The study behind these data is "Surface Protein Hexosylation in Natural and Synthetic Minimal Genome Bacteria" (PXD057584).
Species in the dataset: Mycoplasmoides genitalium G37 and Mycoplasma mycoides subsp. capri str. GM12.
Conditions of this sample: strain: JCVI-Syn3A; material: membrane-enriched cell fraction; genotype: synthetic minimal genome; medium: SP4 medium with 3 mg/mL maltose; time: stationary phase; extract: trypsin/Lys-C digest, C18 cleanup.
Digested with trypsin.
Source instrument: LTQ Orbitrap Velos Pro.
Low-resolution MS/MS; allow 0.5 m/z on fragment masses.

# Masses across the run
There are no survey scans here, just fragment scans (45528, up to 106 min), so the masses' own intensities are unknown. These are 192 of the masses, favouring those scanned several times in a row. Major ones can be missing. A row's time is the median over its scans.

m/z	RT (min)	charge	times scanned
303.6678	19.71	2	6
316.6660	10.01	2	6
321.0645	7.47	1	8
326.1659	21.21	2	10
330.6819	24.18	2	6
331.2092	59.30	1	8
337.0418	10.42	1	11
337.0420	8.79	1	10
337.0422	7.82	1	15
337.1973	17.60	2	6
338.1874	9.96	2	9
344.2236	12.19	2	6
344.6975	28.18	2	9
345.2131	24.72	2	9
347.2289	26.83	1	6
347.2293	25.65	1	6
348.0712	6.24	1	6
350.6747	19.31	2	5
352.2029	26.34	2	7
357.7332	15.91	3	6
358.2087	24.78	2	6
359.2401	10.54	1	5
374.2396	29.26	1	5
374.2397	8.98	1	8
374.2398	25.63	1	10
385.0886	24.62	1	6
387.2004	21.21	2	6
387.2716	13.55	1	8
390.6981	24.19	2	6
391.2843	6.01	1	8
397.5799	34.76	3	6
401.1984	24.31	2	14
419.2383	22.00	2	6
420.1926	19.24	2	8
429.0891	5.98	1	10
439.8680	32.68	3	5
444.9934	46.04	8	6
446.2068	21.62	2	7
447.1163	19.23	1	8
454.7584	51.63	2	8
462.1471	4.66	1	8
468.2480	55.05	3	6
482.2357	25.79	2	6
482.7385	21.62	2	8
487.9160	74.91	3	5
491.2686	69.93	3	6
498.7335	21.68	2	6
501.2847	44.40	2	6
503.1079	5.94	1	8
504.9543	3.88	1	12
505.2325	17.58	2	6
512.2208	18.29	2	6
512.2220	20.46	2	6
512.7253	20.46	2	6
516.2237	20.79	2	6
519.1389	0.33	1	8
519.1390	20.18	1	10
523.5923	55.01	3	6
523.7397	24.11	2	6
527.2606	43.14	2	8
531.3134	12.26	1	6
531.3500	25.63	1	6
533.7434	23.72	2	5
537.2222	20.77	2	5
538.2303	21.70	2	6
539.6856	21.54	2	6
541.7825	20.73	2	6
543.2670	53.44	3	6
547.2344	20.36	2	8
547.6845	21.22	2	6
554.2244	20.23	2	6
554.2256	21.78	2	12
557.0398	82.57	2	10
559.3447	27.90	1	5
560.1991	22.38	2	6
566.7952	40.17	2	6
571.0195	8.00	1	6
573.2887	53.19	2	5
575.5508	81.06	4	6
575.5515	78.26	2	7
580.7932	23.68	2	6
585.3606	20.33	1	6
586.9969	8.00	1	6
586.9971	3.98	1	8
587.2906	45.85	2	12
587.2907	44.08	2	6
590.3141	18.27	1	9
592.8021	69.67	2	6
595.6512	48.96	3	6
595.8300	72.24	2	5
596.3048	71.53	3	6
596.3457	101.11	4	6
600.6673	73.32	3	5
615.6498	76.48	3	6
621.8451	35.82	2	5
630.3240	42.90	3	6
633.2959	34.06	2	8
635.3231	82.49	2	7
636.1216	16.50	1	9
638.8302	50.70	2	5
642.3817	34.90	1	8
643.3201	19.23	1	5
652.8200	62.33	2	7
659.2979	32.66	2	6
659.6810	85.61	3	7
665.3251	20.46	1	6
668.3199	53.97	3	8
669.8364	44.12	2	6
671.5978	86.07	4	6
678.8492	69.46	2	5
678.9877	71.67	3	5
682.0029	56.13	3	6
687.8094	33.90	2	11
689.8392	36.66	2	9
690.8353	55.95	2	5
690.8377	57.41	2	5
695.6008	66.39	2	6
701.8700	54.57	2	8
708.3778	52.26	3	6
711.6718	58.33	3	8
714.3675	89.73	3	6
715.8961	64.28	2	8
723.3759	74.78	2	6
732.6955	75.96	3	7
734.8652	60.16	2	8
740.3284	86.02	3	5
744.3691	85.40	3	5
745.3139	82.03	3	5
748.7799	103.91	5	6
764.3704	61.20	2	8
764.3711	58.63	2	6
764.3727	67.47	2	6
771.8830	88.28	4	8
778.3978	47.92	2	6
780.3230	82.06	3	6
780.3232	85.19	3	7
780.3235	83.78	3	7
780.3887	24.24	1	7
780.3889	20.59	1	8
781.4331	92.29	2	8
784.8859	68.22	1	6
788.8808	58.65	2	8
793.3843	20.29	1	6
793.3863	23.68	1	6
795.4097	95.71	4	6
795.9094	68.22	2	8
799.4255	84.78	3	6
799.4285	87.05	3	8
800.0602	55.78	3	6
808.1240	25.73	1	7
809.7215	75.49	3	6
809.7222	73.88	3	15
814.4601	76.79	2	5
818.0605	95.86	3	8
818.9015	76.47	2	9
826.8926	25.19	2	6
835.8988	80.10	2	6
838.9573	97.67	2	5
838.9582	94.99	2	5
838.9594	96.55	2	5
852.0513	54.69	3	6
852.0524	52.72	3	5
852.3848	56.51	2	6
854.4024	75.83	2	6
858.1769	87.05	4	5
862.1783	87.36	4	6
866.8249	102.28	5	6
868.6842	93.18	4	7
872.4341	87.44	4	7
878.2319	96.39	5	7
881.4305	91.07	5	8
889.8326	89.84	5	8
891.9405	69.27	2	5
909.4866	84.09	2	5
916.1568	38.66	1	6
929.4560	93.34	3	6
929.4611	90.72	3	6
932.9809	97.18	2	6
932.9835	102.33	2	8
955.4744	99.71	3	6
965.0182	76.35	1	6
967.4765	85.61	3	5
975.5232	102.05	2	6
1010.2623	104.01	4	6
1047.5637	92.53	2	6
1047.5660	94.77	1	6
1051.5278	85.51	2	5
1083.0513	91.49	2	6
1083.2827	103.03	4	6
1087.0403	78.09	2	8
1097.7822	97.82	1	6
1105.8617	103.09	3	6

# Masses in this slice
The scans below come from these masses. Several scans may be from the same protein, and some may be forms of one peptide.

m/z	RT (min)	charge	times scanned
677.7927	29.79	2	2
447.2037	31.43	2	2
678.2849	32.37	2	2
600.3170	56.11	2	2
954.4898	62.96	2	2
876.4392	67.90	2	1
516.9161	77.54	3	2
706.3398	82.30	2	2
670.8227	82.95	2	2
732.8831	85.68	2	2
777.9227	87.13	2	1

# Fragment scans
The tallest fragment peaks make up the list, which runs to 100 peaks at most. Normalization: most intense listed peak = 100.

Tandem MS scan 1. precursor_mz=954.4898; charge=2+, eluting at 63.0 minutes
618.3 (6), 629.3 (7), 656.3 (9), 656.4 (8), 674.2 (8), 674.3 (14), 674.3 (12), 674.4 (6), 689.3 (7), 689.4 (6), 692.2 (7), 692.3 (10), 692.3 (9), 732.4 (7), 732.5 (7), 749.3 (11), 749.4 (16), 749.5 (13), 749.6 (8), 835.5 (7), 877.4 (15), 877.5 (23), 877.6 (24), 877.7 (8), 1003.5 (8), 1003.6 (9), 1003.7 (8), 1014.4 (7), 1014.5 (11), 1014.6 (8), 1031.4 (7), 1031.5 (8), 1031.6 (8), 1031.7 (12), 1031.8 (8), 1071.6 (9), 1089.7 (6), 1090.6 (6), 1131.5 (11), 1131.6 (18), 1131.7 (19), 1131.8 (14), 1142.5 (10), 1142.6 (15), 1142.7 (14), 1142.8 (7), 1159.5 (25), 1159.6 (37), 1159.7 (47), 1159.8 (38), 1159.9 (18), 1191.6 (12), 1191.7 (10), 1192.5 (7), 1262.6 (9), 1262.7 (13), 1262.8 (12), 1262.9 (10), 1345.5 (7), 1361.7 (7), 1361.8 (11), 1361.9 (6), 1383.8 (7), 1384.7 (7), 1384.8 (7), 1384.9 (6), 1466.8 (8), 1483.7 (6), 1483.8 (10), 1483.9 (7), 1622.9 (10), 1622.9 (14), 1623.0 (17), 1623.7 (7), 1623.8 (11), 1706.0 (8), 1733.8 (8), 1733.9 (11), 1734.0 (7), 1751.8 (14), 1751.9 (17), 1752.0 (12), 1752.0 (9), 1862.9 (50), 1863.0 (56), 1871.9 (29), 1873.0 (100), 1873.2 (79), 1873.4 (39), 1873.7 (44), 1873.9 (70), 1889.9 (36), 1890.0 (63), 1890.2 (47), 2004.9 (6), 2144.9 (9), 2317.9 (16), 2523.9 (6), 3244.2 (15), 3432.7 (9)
Peak labels:
mz,ion
749.4,y_6
877.6,y_8 +GA
1191.6,y_11 +TNV
1262.7,y_12 +A
1361.8,y_13 +V
1623.0,y_15 +FN
1751.9,y_16 +E
1031.7,b_9
1159.7,b_11 +GA
1384.8,b_13 +PQ
1483.8,b_14 +V
1733.9,b_16 +SY
732.5,y_6-17
629.3,b_5-17
1014.5,b_9-17
1071.6,b_10-17
1142.6,b_11-17
1466.8,b_14-17
618.3,a_5
689.3,a_6
1003.6,a_9
1131.7,a_11
1706.0,a_16
Top hit: REFNVATNVGAPQVSYR
Certainty: 0.90

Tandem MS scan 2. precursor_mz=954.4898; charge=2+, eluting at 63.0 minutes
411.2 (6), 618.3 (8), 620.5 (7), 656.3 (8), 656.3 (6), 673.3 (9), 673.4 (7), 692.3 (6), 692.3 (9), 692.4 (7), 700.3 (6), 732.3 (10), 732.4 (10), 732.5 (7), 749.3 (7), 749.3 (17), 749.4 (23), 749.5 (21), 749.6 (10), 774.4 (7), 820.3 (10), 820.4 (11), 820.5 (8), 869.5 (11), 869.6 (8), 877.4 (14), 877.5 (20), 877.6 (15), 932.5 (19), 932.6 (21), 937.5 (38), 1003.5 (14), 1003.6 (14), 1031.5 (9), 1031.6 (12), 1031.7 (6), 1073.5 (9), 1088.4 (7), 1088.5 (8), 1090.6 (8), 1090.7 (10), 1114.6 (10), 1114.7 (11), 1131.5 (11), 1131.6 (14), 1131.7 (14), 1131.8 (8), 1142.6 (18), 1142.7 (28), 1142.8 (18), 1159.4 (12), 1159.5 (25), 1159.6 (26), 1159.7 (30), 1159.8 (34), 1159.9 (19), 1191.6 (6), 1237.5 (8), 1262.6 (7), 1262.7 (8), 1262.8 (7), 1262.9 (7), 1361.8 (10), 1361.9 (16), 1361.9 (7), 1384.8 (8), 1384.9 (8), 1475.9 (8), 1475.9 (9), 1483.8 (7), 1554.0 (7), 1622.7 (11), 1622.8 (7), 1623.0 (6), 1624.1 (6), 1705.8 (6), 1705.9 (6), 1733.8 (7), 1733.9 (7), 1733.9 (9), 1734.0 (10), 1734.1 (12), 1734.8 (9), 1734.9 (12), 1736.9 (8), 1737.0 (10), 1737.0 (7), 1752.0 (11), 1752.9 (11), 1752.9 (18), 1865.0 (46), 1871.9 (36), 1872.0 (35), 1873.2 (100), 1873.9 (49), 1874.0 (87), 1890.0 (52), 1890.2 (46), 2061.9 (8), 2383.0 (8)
The same precursor as scan 1 and at about the same time. The peaks in common include scan 1's b_16, y_6, y_8, y_11, y_12, y_13, y_15 and y_16.
Peak labels:
mz,ion
749.4,y_6
820.4,y_7 +A
877.5,y_8 +G
1090.7,y_10 +NV
1191.6,y_11 +T
1262.7,y_12 +A
1361.9,y_13 +V
1475.9,y_14 +N
1622.7,y_15 +F
1752.0,y_16 +E
932.6,b_8
1031.6,b_9 +V
1088.5,b_10 +G
1159.8,b_11 +A
1384.9,b_13 +PQ
1483.8,b_14 +V
1734.1,b_16 +SY
732.4,y_6-17
1073.5,y_10-17
1734.9,y_16-17
700.3,b_6-17
1142.7,b_11-17
1554.0,b_15-17
618.3,a_5
1003.6,a_9
1131.7,a_11
1705.9,a_16
1752.9,y_16+i
Top hit: REFNVATNVGAPQVSYR
Certainty: 0.90

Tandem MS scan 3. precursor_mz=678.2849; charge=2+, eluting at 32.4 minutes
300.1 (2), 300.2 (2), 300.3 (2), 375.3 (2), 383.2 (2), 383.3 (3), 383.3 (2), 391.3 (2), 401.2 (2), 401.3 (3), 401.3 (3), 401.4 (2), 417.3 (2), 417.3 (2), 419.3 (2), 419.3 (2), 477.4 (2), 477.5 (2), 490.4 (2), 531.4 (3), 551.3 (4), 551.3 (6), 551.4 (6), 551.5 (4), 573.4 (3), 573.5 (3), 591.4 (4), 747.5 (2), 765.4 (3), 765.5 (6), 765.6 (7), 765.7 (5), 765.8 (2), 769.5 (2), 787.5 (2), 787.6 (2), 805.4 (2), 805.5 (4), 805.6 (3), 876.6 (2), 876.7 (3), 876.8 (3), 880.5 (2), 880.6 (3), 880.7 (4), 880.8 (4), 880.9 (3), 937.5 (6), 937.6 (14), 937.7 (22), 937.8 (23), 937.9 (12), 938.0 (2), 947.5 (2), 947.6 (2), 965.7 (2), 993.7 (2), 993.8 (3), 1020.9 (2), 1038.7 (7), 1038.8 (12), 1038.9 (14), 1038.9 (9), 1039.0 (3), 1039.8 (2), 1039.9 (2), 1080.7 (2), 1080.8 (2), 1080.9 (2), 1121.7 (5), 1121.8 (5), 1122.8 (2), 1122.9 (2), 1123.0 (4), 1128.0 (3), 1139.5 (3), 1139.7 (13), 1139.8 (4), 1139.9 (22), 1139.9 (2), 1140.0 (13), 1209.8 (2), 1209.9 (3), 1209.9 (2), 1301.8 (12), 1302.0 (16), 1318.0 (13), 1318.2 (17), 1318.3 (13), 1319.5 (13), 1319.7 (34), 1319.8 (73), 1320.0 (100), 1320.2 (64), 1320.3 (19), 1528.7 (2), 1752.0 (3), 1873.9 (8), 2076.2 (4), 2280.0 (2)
Peak labels:
mz,ion
551.4,y_4
765.6,y_6 +TL
880.8,y_7 +D
937.8,y_8 +G
1038.9,y_9 +T
1139.9,y_10 +T
591.4,b_6
805.5,b_8 +TL
965.7,b_9 +C(cam)
1080.8,b_10 +D
1209.9,b_11 +E
1121.8,y_10-18
401.3,b_4-18
573.4,b_6-18
787.6,b_8-18
947.6,b_9-18
Top hit: N(deam)TTTGDTLC(cam)DEK
Certainty: 0.90

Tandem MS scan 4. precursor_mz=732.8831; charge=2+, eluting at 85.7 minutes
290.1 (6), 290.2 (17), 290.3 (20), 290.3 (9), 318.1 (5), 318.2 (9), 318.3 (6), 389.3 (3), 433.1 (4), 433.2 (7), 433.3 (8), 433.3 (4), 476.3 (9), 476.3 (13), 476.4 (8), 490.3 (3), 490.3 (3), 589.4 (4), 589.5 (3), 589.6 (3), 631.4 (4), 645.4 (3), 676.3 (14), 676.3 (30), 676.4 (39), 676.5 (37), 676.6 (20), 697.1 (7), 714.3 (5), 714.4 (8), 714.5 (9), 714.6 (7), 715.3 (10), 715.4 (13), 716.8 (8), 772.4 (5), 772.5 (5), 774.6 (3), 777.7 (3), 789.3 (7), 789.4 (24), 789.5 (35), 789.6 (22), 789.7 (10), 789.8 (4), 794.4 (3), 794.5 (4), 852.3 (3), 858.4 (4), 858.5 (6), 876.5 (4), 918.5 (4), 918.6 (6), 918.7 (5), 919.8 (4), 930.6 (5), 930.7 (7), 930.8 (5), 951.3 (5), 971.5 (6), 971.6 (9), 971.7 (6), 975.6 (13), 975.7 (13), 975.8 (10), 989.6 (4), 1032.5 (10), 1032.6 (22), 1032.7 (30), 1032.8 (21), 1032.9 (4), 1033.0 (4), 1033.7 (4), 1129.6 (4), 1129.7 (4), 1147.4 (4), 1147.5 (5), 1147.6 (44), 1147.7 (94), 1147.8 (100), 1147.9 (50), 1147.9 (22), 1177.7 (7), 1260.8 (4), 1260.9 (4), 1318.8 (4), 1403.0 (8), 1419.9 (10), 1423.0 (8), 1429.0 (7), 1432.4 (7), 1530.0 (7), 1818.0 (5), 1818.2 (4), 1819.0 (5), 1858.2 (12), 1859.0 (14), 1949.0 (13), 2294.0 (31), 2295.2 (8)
Peak labels:
mz,ion
389.3,y_3 +ELK
476.3,y_4 +S
589.4,y_5 +I
676.5,y_6 +S
789.6,y_7 +I
918.6,y_8 +E
975.7,y_9 +G
1032.7,y_10 +G
1147.8,y_11 +D
1260.9,y_12 +L
318.2,b_2 +(cam)-FL
433.3,b_3 +D
490.3,b_4 +G
789.3,b_7 +GEI
876.5,b_8 +S
989.6,b_9 +I
1318.8,b_12 +SEL
1129.7,y_11-18
858.5,b_8-18
971.6,b_9-18
290.3,a_2
1177.7,a_11
Top hit: (cam)-FLDGGEISISELK
Certainty: 0.85

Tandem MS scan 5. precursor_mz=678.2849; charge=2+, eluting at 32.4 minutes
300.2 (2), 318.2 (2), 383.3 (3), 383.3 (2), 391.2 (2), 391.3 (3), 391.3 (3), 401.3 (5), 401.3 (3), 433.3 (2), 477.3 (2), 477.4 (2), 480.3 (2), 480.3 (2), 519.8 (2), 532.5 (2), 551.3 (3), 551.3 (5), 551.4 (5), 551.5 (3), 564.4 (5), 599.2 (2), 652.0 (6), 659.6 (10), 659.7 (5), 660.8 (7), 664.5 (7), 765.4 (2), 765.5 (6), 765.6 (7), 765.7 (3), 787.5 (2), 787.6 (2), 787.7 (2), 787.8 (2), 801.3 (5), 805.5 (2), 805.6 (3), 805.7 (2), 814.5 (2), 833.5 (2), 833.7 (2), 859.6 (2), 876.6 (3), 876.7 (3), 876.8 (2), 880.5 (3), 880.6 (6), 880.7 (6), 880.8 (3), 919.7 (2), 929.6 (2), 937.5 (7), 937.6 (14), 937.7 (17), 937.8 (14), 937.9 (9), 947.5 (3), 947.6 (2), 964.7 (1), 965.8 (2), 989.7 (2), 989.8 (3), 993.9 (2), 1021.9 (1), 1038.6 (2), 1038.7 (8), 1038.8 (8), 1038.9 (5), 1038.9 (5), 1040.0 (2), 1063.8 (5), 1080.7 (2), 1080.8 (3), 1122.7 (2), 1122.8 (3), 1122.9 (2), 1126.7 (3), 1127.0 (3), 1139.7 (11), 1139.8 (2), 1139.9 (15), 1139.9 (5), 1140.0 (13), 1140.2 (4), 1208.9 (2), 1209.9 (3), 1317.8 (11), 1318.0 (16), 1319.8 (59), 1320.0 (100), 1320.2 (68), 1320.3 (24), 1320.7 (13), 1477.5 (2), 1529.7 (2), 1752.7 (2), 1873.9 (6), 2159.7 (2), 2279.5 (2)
The same precursor as scan 3 and at about the same time. The peaks in common include scan 3's b_10, b_11, y_4, y_6, y_7, y_8, y_9 and y_10.
Peak labels:
mz,ion
551.3,y_4
664.5,y_5 +L
765.6,y_6 +T
880.6,y_7 +D
937.7,y_8 +G
1038.7,y_9 +T
1139.9,y_10 +T
805.6,b_8
1080.8,b_10 +C(cam)D
1209.9,b_11 +E
1122.8,y_10-17
401.3,b_4-18
787.7,b_8-18
947.5,b_9-18
Top hit: N(deam)TTTGDTLC(cam)DEK
Certainty: 0.90

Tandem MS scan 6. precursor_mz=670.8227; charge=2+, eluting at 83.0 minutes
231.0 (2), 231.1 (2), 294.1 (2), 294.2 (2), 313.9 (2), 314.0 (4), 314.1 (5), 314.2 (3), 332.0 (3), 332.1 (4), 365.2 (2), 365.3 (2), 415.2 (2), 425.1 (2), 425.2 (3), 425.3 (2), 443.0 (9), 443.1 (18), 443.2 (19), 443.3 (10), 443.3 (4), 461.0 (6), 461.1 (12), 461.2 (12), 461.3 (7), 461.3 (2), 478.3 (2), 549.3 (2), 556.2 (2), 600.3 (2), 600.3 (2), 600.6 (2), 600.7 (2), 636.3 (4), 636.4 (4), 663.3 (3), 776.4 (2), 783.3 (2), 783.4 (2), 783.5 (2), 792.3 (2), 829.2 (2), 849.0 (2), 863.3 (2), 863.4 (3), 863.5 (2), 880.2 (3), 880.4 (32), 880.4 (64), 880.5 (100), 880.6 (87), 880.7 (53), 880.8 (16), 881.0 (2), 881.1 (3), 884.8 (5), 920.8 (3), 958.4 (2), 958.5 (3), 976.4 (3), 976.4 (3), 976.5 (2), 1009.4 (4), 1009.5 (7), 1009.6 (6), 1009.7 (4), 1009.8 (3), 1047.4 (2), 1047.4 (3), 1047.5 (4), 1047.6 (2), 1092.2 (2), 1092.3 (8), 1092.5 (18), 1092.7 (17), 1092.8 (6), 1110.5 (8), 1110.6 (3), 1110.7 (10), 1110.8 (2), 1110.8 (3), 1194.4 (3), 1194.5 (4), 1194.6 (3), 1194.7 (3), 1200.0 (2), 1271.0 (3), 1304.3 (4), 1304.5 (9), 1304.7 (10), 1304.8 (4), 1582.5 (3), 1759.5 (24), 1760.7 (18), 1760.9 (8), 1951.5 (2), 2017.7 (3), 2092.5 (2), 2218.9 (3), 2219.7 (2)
Peak labels:
mz,ion
294.2,y_2 +FK
365.2,y_3 +A
478.3,y_4 +L
549.3,y_5 +A
636.4,y_6 +S
880.5,y_8 +PF
1009.5,y_9 +E
1110.7,y_10 +T
231.0,b_2 +DD
332.1,b_3 +T
461.2,b_4 +E
792.3,b_7 +PFS
976.4,b_9 +AL
1047.5,b_10 +A
1194.5,b_11 +F
1092.5,y_10-18
314.1,b_3-18
443.2,b_4-18
958.5,b_9-18
Top hit: DDTEPFSALAFK
Certainty: 0.99

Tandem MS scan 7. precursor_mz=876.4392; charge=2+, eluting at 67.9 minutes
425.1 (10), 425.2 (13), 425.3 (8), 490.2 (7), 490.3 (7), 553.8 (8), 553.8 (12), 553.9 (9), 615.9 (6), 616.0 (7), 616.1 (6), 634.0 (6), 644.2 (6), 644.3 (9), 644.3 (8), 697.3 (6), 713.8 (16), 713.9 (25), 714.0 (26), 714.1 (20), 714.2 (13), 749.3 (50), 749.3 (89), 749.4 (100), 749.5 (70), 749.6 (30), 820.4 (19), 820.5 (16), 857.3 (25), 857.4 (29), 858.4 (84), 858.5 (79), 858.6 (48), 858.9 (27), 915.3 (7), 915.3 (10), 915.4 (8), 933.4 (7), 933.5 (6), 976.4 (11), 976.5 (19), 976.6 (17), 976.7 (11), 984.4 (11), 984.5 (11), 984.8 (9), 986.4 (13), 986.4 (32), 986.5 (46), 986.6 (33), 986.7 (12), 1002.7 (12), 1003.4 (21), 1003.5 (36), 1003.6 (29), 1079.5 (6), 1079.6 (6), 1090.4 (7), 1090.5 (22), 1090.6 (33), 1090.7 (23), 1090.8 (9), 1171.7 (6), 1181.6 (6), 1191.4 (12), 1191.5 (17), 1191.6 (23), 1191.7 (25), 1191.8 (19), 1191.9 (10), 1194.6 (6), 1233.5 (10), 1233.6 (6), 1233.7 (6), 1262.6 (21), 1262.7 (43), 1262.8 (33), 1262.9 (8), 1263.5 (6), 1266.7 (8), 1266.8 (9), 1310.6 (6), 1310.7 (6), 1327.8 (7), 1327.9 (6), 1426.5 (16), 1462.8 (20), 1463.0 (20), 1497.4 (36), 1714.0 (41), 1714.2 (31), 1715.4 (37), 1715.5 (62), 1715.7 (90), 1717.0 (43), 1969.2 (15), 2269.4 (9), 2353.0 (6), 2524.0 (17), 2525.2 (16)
Relative to scan 1, the neutral mass is about 156.10 Da lighter. Shared peaks include that scan's y_6, y_11 and y_12. Shifted by that mass: scan 1's b_11 to 1003.5 (b_10 here), b_14 to 1327.8 (b_13 here).
Peak labels:
mz,ion
425.2,y_3 +SYR
749.4,y_6 +PQV
820.4,y_7 +A
976.5,y_9 +VG
1090.6,y_10 +N
1191.7,y_11 +T
1262.7,y_12 +A
490.2,b_4
1003.5,b_10
1327.8,b_13 +PQV
644.3,b_6-18
857.4,b_8-18
858.4,b_8-17
915.3,b_9-17
986.5,b_10-17
1310.6,b_13-17
Top hit: EFNVATNVGAPQVSYR
Certainty: 0.90

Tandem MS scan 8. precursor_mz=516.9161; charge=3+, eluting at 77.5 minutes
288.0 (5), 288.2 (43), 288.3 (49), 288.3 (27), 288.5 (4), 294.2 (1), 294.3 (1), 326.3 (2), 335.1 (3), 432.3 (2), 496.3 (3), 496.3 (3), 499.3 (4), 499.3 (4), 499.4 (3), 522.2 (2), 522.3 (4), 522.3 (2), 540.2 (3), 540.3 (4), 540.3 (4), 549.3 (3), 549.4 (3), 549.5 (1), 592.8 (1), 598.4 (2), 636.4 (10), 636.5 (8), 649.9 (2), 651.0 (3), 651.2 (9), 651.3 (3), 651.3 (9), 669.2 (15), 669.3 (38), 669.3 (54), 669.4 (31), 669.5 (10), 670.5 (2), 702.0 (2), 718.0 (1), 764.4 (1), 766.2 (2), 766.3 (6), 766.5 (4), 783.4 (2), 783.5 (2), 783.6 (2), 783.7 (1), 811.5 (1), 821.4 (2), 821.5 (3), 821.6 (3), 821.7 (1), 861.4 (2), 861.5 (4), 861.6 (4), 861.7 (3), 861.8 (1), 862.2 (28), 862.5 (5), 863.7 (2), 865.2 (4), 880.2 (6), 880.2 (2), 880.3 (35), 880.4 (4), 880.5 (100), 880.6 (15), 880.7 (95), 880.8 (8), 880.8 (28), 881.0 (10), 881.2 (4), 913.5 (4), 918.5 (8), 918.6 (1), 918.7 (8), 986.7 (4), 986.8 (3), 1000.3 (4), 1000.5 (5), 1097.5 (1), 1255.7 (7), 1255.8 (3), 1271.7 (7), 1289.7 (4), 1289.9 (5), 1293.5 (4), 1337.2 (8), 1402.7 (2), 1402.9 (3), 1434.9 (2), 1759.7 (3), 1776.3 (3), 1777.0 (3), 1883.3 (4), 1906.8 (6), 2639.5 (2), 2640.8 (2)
Compared with scan 6, the neutral mass is about 208.10 Da heavier. The peaks in common include scan 6's y_2, y_5, y_6 and y_8. Moved by the same mass: scan 6's b_3 to 540.3 (b_5 here), b_4 to 669.3 (b_6 here), b_7 to 1000.5 (b_9 here), b_10 to 1255.7 (b_12 here), b_11 to 1402.9 (b_13 here).
Peak labels:
mz,ion
294.3,y_2 +FK
549.4,y_5 +ALA
636.4,y_6 +S
783.5,y_7 +F
880.5,y_8 +P
540.3,b_5
669.3,b_6 +E
766.3,b_7 +P
913.5,b_8 +F
1000.5,b_9 +S
1255.7,b_12 +ALA
1402.9,b_13 +F
862.5,y_8-18
496.3,y_9-18^2
522.3,b_5-18
651.2,b_6-18
Top hit: HADDTEPFSALAFK
Certainty: 0.99

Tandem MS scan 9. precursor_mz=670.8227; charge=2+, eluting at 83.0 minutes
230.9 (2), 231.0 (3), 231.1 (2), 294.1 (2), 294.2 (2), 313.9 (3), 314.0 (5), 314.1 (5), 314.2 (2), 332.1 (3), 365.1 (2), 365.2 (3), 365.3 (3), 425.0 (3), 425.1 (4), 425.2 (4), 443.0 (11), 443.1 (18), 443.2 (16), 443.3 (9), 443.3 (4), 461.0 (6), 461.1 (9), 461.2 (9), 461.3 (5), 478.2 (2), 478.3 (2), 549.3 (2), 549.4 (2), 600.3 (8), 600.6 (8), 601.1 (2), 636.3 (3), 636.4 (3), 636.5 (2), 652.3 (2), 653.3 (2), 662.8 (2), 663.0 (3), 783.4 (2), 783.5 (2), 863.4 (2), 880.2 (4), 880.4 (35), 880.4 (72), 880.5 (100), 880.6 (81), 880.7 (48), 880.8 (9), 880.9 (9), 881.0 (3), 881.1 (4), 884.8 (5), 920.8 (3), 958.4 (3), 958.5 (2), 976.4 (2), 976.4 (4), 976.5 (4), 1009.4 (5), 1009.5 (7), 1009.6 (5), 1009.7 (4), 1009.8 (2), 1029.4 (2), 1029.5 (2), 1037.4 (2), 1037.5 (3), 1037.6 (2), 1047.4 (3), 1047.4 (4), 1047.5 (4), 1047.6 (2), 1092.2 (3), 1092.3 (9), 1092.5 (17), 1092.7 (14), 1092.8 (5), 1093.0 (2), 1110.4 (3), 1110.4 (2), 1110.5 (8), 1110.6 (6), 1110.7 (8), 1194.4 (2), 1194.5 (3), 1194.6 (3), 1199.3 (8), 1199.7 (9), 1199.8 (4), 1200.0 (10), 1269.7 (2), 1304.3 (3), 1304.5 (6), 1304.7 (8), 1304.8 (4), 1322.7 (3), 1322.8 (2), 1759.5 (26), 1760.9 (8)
The same precursor as scan 6 and at about the same time. The peaks in common include that scan's y_2, y_3, y_4, y_5, y_6, y_8, y_9 and y_10.
Peak labels:
mz,ion
294.2,y_2 +FK
365.2,y_3 +A
478.3,y_4 +L
549.3,y_5 +A
636.4,y_6 +S
783.5,y_7 +F
880.5,y_8 +P
1009.5,y_9 +E
1110.7,y_10 +T
231.0,b_2 +DD
332.1,b_3 +T
461.1,b_4 +E
976.4,b_9
1047.5,b_10 +A
1194.5,b_11 +F
1092.5,y_10-18
314.1,b_3-18
443.1,b_4-18
958.4,b_9-18
1029.4,b_10-18
Top hit: DDTEPFSALAFK
Certainty: 0.99

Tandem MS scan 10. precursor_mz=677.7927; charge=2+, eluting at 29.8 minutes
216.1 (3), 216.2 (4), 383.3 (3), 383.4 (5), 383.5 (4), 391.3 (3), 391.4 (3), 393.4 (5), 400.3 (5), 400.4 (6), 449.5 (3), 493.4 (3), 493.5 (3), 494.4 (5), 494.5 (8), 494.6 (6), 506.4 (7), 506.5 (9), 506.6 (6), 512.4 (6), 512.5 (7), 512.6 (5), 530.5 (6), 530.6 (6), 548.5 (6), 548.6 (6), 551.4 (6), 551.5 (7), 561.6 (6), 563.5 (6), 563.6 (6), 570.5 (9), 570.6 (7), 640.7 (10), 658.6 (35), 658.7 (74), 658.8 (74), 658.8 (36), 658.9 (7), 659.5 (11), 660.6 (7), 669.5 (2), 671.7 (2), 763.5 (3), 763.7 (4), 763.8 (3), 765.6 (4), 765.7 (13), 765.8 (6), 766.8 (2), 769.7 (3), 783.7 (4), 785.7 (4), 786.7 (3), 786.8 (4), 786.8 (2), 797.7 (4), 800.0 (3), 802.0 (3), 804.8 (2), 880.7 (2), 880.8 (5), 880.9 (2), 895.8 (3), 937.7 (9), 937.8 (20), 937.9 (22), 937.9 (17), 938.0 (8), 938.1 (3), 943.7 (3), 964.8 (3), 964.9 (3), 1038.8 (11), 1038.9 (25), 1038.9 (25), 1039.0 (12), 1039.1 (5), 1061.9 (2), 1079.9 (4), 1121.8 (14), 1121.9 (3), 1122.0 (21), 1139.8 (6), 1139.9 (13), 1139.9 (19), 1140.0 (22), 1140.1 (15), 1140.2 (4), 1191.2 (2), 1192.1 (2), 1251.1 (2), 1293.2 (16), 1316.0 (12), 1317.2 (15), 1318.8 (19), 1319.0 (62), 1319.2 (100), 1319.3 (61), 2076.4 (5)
Relative to scan 3, this peptide measures about 0.98 Da lighter. Shared peaks include scan 3's y_4, y_6, y_7, y_8, y_9 and y_10.
Peak labels:
mz,ion
391.4,y_3 +DEK
551.5,y_4 +C(cam)
765.7,y_6 +TL
383.5,y_6^2
880.8,y_7 +D
937.9,y_8 +G
1038.9,y_9 +T
1139.9,y_10 +T
570.5,y_10^2
804.8,b_8
964.9,b_9 +C(cam)
1121.8,y_10-18
1061.9,b_10-18
Top hit: NTTTGDTLC(cam)DEK
Certainty: 0.90

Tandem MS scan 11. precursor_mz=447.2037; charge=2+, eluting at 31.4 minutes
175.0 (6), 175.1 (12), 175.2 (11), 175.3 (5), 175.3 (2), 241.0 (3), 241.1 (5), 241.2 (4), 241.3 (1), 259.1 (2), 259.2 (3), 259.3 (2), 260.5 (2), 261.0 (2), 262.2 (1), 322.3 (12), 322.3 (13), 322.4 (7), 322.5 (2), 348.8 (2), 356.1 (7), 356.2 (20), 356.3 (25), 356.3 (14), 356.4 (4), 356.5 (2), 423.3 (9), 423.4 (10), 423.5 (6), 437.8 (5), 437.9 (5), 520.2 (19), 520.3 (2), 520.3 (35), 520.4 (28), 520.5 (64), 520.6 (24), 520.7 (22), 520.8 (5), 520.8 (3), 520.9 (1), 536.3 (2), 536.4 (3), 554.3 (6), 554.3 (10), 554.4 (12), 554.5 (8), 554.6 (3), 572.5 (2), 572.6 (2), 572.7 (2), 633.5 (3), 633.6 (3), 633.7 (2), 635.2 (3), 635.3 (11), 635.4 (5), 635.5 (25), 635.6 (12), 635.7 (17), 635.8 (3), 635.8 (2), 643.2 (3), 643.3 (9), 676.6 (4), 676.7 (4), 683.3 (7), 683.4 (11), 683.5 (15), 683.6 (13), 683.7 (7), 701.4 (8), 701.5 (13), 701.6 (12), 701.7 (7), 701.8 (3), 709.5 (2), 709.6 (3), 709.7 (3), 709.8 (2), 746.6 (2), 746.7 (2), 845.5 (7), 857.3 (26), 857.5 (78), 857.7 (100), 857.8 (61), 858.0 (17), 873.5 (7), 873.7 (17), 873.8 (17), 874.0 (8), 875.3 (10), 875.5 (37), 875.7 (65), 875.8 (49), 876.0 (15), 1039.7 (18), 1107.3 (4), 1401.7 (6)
Peak labels:
mz,ion
175.1,y_1 +R
322.3,y_2 +F
423.4,y_3 +T
520.5,y_4 +P
261.0,y_4^2
635.5,y_5 +D
259.2,b_2 +EE
572.6,b_5 +DPT
241.2,b_2-18
356.3,b_3-18
554.4,b_5-18
701.5,b_6-18
Top hit: EEDPTFR
Certainty: 0.70

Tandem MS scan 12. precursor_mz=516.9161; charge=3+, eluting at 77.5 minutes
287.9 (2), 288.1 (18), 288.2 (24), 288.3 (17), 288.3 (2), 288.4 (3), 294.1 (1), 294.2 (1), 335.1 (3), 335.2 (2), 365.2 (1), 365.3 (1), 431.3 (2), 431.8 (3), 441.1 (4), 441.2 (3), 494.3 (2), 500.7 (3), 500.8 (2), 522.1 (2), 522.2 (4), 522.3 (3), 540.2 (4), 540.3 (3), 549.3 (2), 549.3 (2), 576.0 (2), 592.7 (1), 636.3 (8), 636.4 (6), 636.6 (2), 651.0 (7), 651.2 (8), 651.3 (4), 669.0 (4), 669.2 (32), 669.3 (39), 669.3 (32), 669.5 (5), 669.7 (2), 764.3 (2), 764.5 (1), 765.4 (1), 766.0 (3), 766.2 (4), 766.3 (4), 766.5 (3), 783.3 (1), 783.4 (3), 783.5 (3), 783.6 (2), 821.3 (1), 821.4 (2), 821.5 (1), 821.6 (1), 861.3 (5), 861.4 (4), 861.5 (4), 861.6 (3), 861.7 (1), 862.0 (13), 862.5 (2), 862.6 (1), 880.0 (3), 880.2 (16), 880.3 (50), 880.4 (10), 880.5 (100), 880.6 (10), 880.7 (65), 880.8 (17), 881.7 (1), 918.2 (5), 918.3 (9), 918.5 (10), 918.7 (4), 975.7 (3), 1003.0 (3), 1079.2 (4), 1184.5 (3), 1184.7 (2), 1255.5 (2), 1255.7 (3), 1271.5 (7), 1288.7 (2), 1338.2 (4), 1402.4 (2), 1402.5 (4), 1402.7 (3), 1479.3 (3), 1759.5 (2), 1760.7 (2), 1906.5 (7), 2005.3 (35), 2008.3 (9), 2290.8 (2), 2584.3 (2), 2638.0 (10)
Same precursor as scan 8 and at about the same time. Recurring here: scan 8's b_7, b_12, b_13, y_2, y_5, y_6, y_7 and y_8.
Peak labels:
mz,ion
294.2,y_2 +FK
365.3,y_3 +A
549.3,y_5 +AL
636.3,y_6 +S
783.5,y_7 +F
880.5,y_8 +P
441.1,y_8^2
540.2,b_5
669.3,b_6 +E
335.1,b_6^2
766.2,b_7 +P
500.7,b_9^2 +FS
1184.5,b_11 +AL
1255.7,b_12 +A
1402.5,b_13 +F
431.8,y_8-18^2
522.2,b_5-18
651.2,b_6-18
Top hit: HADDTEPFSALAFK
Certainty: 0.99

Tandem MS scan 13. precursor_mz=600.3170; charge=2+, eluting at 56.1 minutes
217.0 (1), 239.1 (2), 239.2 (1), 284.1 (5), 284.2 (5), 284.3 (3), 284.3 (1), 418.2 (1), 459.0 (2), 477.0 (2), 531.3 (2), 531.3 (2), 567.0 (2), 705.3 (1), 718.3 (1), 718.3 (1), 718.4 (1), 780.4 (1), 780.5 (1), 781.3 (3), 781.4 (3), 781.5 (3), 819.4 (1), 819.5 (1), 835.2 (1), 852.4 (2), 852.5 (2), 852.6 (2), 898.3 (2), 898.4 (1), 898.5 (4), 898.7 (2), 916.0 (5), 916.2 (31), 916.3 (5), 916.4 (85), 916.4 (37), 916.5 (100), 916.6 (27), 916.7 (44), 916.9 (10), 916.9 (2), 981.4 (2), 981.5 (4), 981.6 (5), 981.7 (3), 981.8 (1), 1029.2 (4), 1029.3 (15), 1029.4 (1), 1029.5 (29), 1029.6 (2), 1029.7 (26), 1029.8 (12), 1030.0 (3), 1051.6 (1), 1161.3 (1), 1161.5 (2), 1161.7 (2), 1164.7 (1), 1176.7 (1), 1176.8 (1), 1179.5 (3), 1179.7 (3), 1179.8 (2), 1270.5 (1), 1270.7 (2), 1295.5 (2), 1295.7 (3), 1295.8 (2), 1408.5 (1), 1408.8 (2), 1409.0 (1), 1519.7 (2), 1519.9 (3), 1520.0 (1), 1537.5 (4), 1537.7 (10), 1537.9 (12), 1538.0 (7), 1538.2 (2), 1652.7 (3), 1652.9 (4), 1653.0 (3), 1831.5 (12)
Peak labels:
mz,ion
916.5,y_8
459.0,y_8^2
1029.5,y_9 +L
284.2,b_3 +GIL
898.5,y_8-18
Top hit: GILPTGEEVER
Certainty: 0.90

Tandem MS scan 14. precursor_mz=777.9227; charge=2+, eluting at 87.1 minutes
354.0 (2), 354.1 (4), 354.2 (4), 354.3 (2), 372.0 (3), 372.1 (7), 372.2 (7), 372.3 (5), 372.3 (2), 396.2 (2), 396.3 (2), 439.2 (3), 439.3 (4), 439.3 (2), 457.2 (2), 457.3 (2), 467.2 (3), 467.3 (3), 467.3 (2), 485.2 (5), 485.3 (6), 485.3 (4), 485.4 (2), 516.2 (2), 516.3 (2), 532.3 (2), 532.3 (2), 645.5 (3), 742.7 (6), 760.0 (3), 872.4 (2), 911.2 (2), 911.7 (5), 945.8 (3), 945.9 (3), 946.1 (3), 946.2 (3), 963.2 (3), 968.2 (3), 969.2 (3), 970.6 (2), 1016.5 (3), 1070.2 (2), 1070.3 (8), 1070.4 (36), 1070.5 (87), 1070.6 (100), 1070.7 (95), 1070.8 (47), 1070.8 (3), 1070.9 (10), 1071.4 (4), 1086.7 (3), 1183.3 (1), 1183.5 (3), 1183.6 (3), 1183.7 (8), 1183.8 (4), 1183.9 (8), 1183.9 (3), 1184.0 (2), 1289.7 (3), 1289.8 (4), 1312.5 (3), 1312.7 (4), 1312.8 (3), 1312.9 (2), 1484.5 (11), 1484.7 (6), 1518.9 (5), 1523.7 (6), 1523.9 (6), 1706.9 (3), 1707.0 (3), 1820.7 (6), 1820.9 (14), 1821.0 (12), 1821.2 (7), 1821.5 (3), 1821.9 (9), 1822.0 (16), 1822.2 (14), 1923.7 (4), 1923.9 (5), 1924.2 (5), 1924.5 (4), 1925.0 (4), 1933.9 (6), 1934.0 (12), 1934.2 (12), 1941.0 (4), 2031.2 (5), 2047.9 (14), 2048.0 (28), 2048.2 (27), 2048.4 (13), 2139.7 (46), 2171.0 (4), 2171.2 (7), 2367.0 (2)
Peak labels:
mz,ion
532.3,y_4
645.5,y_5 +L
872.4,y_7 +NL
1070.6,y_9 +PT
1183.9,y_10 +I
1312.7,y_11 +E
372.2,b_3 +EIE
485.3,b_4 +I
354.2,b_3-18
467.2,b_4-18
457.3,a_4
Top hit: EIEIPTNLLE(cam)QAK
Certainty: 0.25

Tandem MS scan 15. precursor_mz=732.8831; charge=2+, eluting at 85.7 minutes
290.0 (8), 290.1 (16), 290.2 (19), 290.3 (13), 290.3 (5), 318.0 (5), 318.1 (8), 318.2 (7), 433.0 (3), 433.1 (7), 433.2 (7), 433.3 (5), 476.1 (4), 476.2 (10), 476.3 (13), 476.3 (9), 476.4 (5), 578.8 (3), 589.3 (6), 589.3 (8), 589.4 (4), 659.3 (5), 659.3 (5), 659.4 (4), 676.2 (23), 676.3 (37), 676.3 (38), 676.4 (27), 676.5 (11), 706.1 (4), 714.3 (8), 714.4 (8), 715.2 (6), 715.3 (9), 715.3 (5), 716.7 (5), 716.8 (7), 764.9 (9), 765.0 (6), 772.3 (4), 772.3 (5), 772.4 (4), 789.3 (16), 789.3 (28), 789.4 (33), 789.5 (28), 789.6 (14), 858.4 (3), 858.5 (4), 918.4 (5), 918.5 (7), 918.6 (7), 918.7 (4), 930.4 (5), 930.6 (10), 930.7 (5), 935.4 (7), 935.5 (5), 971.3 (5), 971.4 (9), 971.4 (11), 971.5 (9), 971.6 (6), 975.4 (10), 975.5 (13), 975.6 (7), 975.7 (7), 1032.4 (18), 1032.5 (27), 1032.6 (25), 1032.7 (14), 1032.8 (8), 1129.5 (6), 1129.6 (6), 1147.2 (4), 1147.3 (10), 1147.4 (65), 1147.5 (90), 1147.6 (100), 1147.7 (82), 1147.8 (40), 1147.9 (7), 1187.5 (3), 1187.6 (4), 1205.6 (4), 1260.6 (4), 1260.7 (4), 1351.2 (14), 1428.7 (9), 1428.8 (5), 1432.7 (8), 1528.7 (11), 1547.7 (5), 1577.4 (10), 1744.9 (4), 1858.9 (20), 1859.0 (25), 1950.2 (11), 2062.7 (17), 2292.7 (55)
Same precursor as scan 4 and at about the same time. The peaks in common include scan 4's y_5, y_6, y_7, y_8, y_9, y_10, y_11 and y_12.
Peak labels:
mz,ion
476.3,y_4
589.3,y_5 +I
676.3,y_6 +S
789.4,y_7 +I
918.5,y_8 +E
975.5,y_9 +G
1032.5,y_10 +G
1147.6,y_11 +D
1260.7,y_12 +L
318.1,b_2 +(cam)-FL
433.2,b_3 +D
1205.6,b_11
659.3,y_6-17
772.4,y_7-17
1129.6,y_11-18
858.5,b_8-18
971.4,b_9-18
1187.6,b_11-18
290.2,a_2
Top hit: (cam)-FLDGGEISISELK
Certainty: 0.85

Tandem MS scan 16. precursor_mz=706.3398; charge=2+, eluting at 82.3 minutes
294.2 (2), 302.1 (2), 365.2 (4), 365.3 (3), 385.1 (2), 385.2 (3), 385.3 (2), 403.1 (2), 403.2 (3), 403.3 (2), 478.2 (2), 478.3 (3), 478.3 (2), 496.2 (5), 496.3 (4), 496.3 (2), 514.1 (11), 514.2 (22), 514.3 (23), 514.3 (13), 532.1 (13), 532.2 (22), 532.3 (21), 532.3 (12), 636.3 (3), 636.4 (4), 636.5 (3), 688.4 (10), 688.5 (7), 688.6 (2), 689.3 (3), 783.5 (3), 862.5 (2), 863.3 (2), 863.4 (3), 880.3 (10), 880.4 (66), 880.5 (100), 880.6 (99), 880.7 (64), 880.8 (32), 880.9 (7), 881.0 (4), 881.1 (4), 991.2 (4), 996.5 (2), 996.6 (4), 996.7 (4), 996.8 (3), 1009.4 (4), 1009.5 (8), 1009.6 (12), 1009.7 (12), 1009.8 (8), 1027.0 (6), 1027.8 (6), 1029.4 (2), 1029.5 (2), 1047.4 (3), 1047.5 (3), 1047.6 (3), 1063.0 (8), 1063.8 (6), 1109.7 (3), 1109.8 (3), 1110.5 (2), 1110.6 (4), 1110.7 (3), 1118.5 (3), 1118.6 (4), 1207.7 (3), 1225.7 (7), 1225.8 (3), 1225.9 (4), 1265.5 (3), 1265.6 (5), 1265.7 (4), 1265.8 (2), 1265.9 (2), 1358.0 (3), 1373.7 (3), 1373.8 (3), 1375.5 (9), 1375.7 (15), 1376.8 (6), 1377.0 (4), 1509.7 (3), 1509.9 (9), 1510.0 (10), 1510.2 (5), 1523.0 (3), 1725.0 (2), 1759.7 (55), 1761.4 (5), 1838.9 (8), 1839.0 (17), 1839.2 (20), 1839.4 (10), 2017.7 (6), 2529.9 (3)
Against scan 6, the neutral mass is about 71.03 Da heavier. Shared peaks include scan 6's y_2, y_3, y_4, y_6, y_8, y_9 and y_10. Moved by the same mass: that scan's b_2 to 302.1 (b_3 here), b_3 to 403.2 (b_4 here), b_4 to 532.2 (b_5 here), b_7 to 863.4 (b_8 here), b_9 to 1047.5 (b_10 here).
Peak labels:
mz,ion
294.2,y_2 +FK
365.2,y_3 +A
478.3,y_4 +L
636.4,y_6 +SA
783.5,y_7 +F
880.5,y_8 +P
1009.7,y_9 +E
1110.6,y_10 +T
1225.7,y_11 +D
302.1,b_3 +ADD
403.2,b_4 +T
532.2,b_5 +E
863.4,b_8 +PFS
1047.5,b_10 +AL
1118.6,b_11 +A
1265.6,b_12 +F
862.5,y_8-18
1207.7,y_11-18
385.2,b_4-18
514.3,b_5-18
1029.5,b_10-18
Top hit: ADDTEPFSALAFK
Certainty: 0.99

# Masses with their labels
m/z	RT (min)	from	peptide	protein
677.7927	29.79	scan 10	NTTTGDTLC(cam)DEK	fusA
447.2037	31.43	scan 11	EEDPTFR (uncertain)	fusA, if the peptide is right
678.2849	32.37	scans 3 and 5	N(deam)TTTGDTLC(cam)DEK	fusA
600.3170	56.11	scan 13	GILPTGEEVER	fusA
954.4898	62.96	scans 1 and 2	REFNVATNVGAPQVSYR	fusA
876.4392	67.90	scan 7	EFNVATNVGAPQVSYR	fusA
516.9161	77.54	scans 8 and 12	HADDTEPFSALAFK	fusA
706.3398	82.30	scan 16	ADDTEPFSALAFK	fusA
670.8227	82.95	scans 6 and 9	DDTEPFSALAFK	fusA
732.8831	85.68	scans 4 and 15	(cam)-FLDGGEISISELK	fusA
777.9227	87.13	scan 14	EIEIPTNLLE(cam)QAK (only a guess)	fusA, if the peptide is right

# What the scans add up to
- Scans 1, 2, 3, 4, 5, 6, 7, 8, 9, 10, 12, 13, 15 and 16: 8 peptides of Elongation factor G (fusA, Q6MU82, Mycoplasma mycoides). These scans cover residues 229-241, 289-313, 380-391 and 465-481 of its 689 residues. Scans 11 and 14 may belong here too.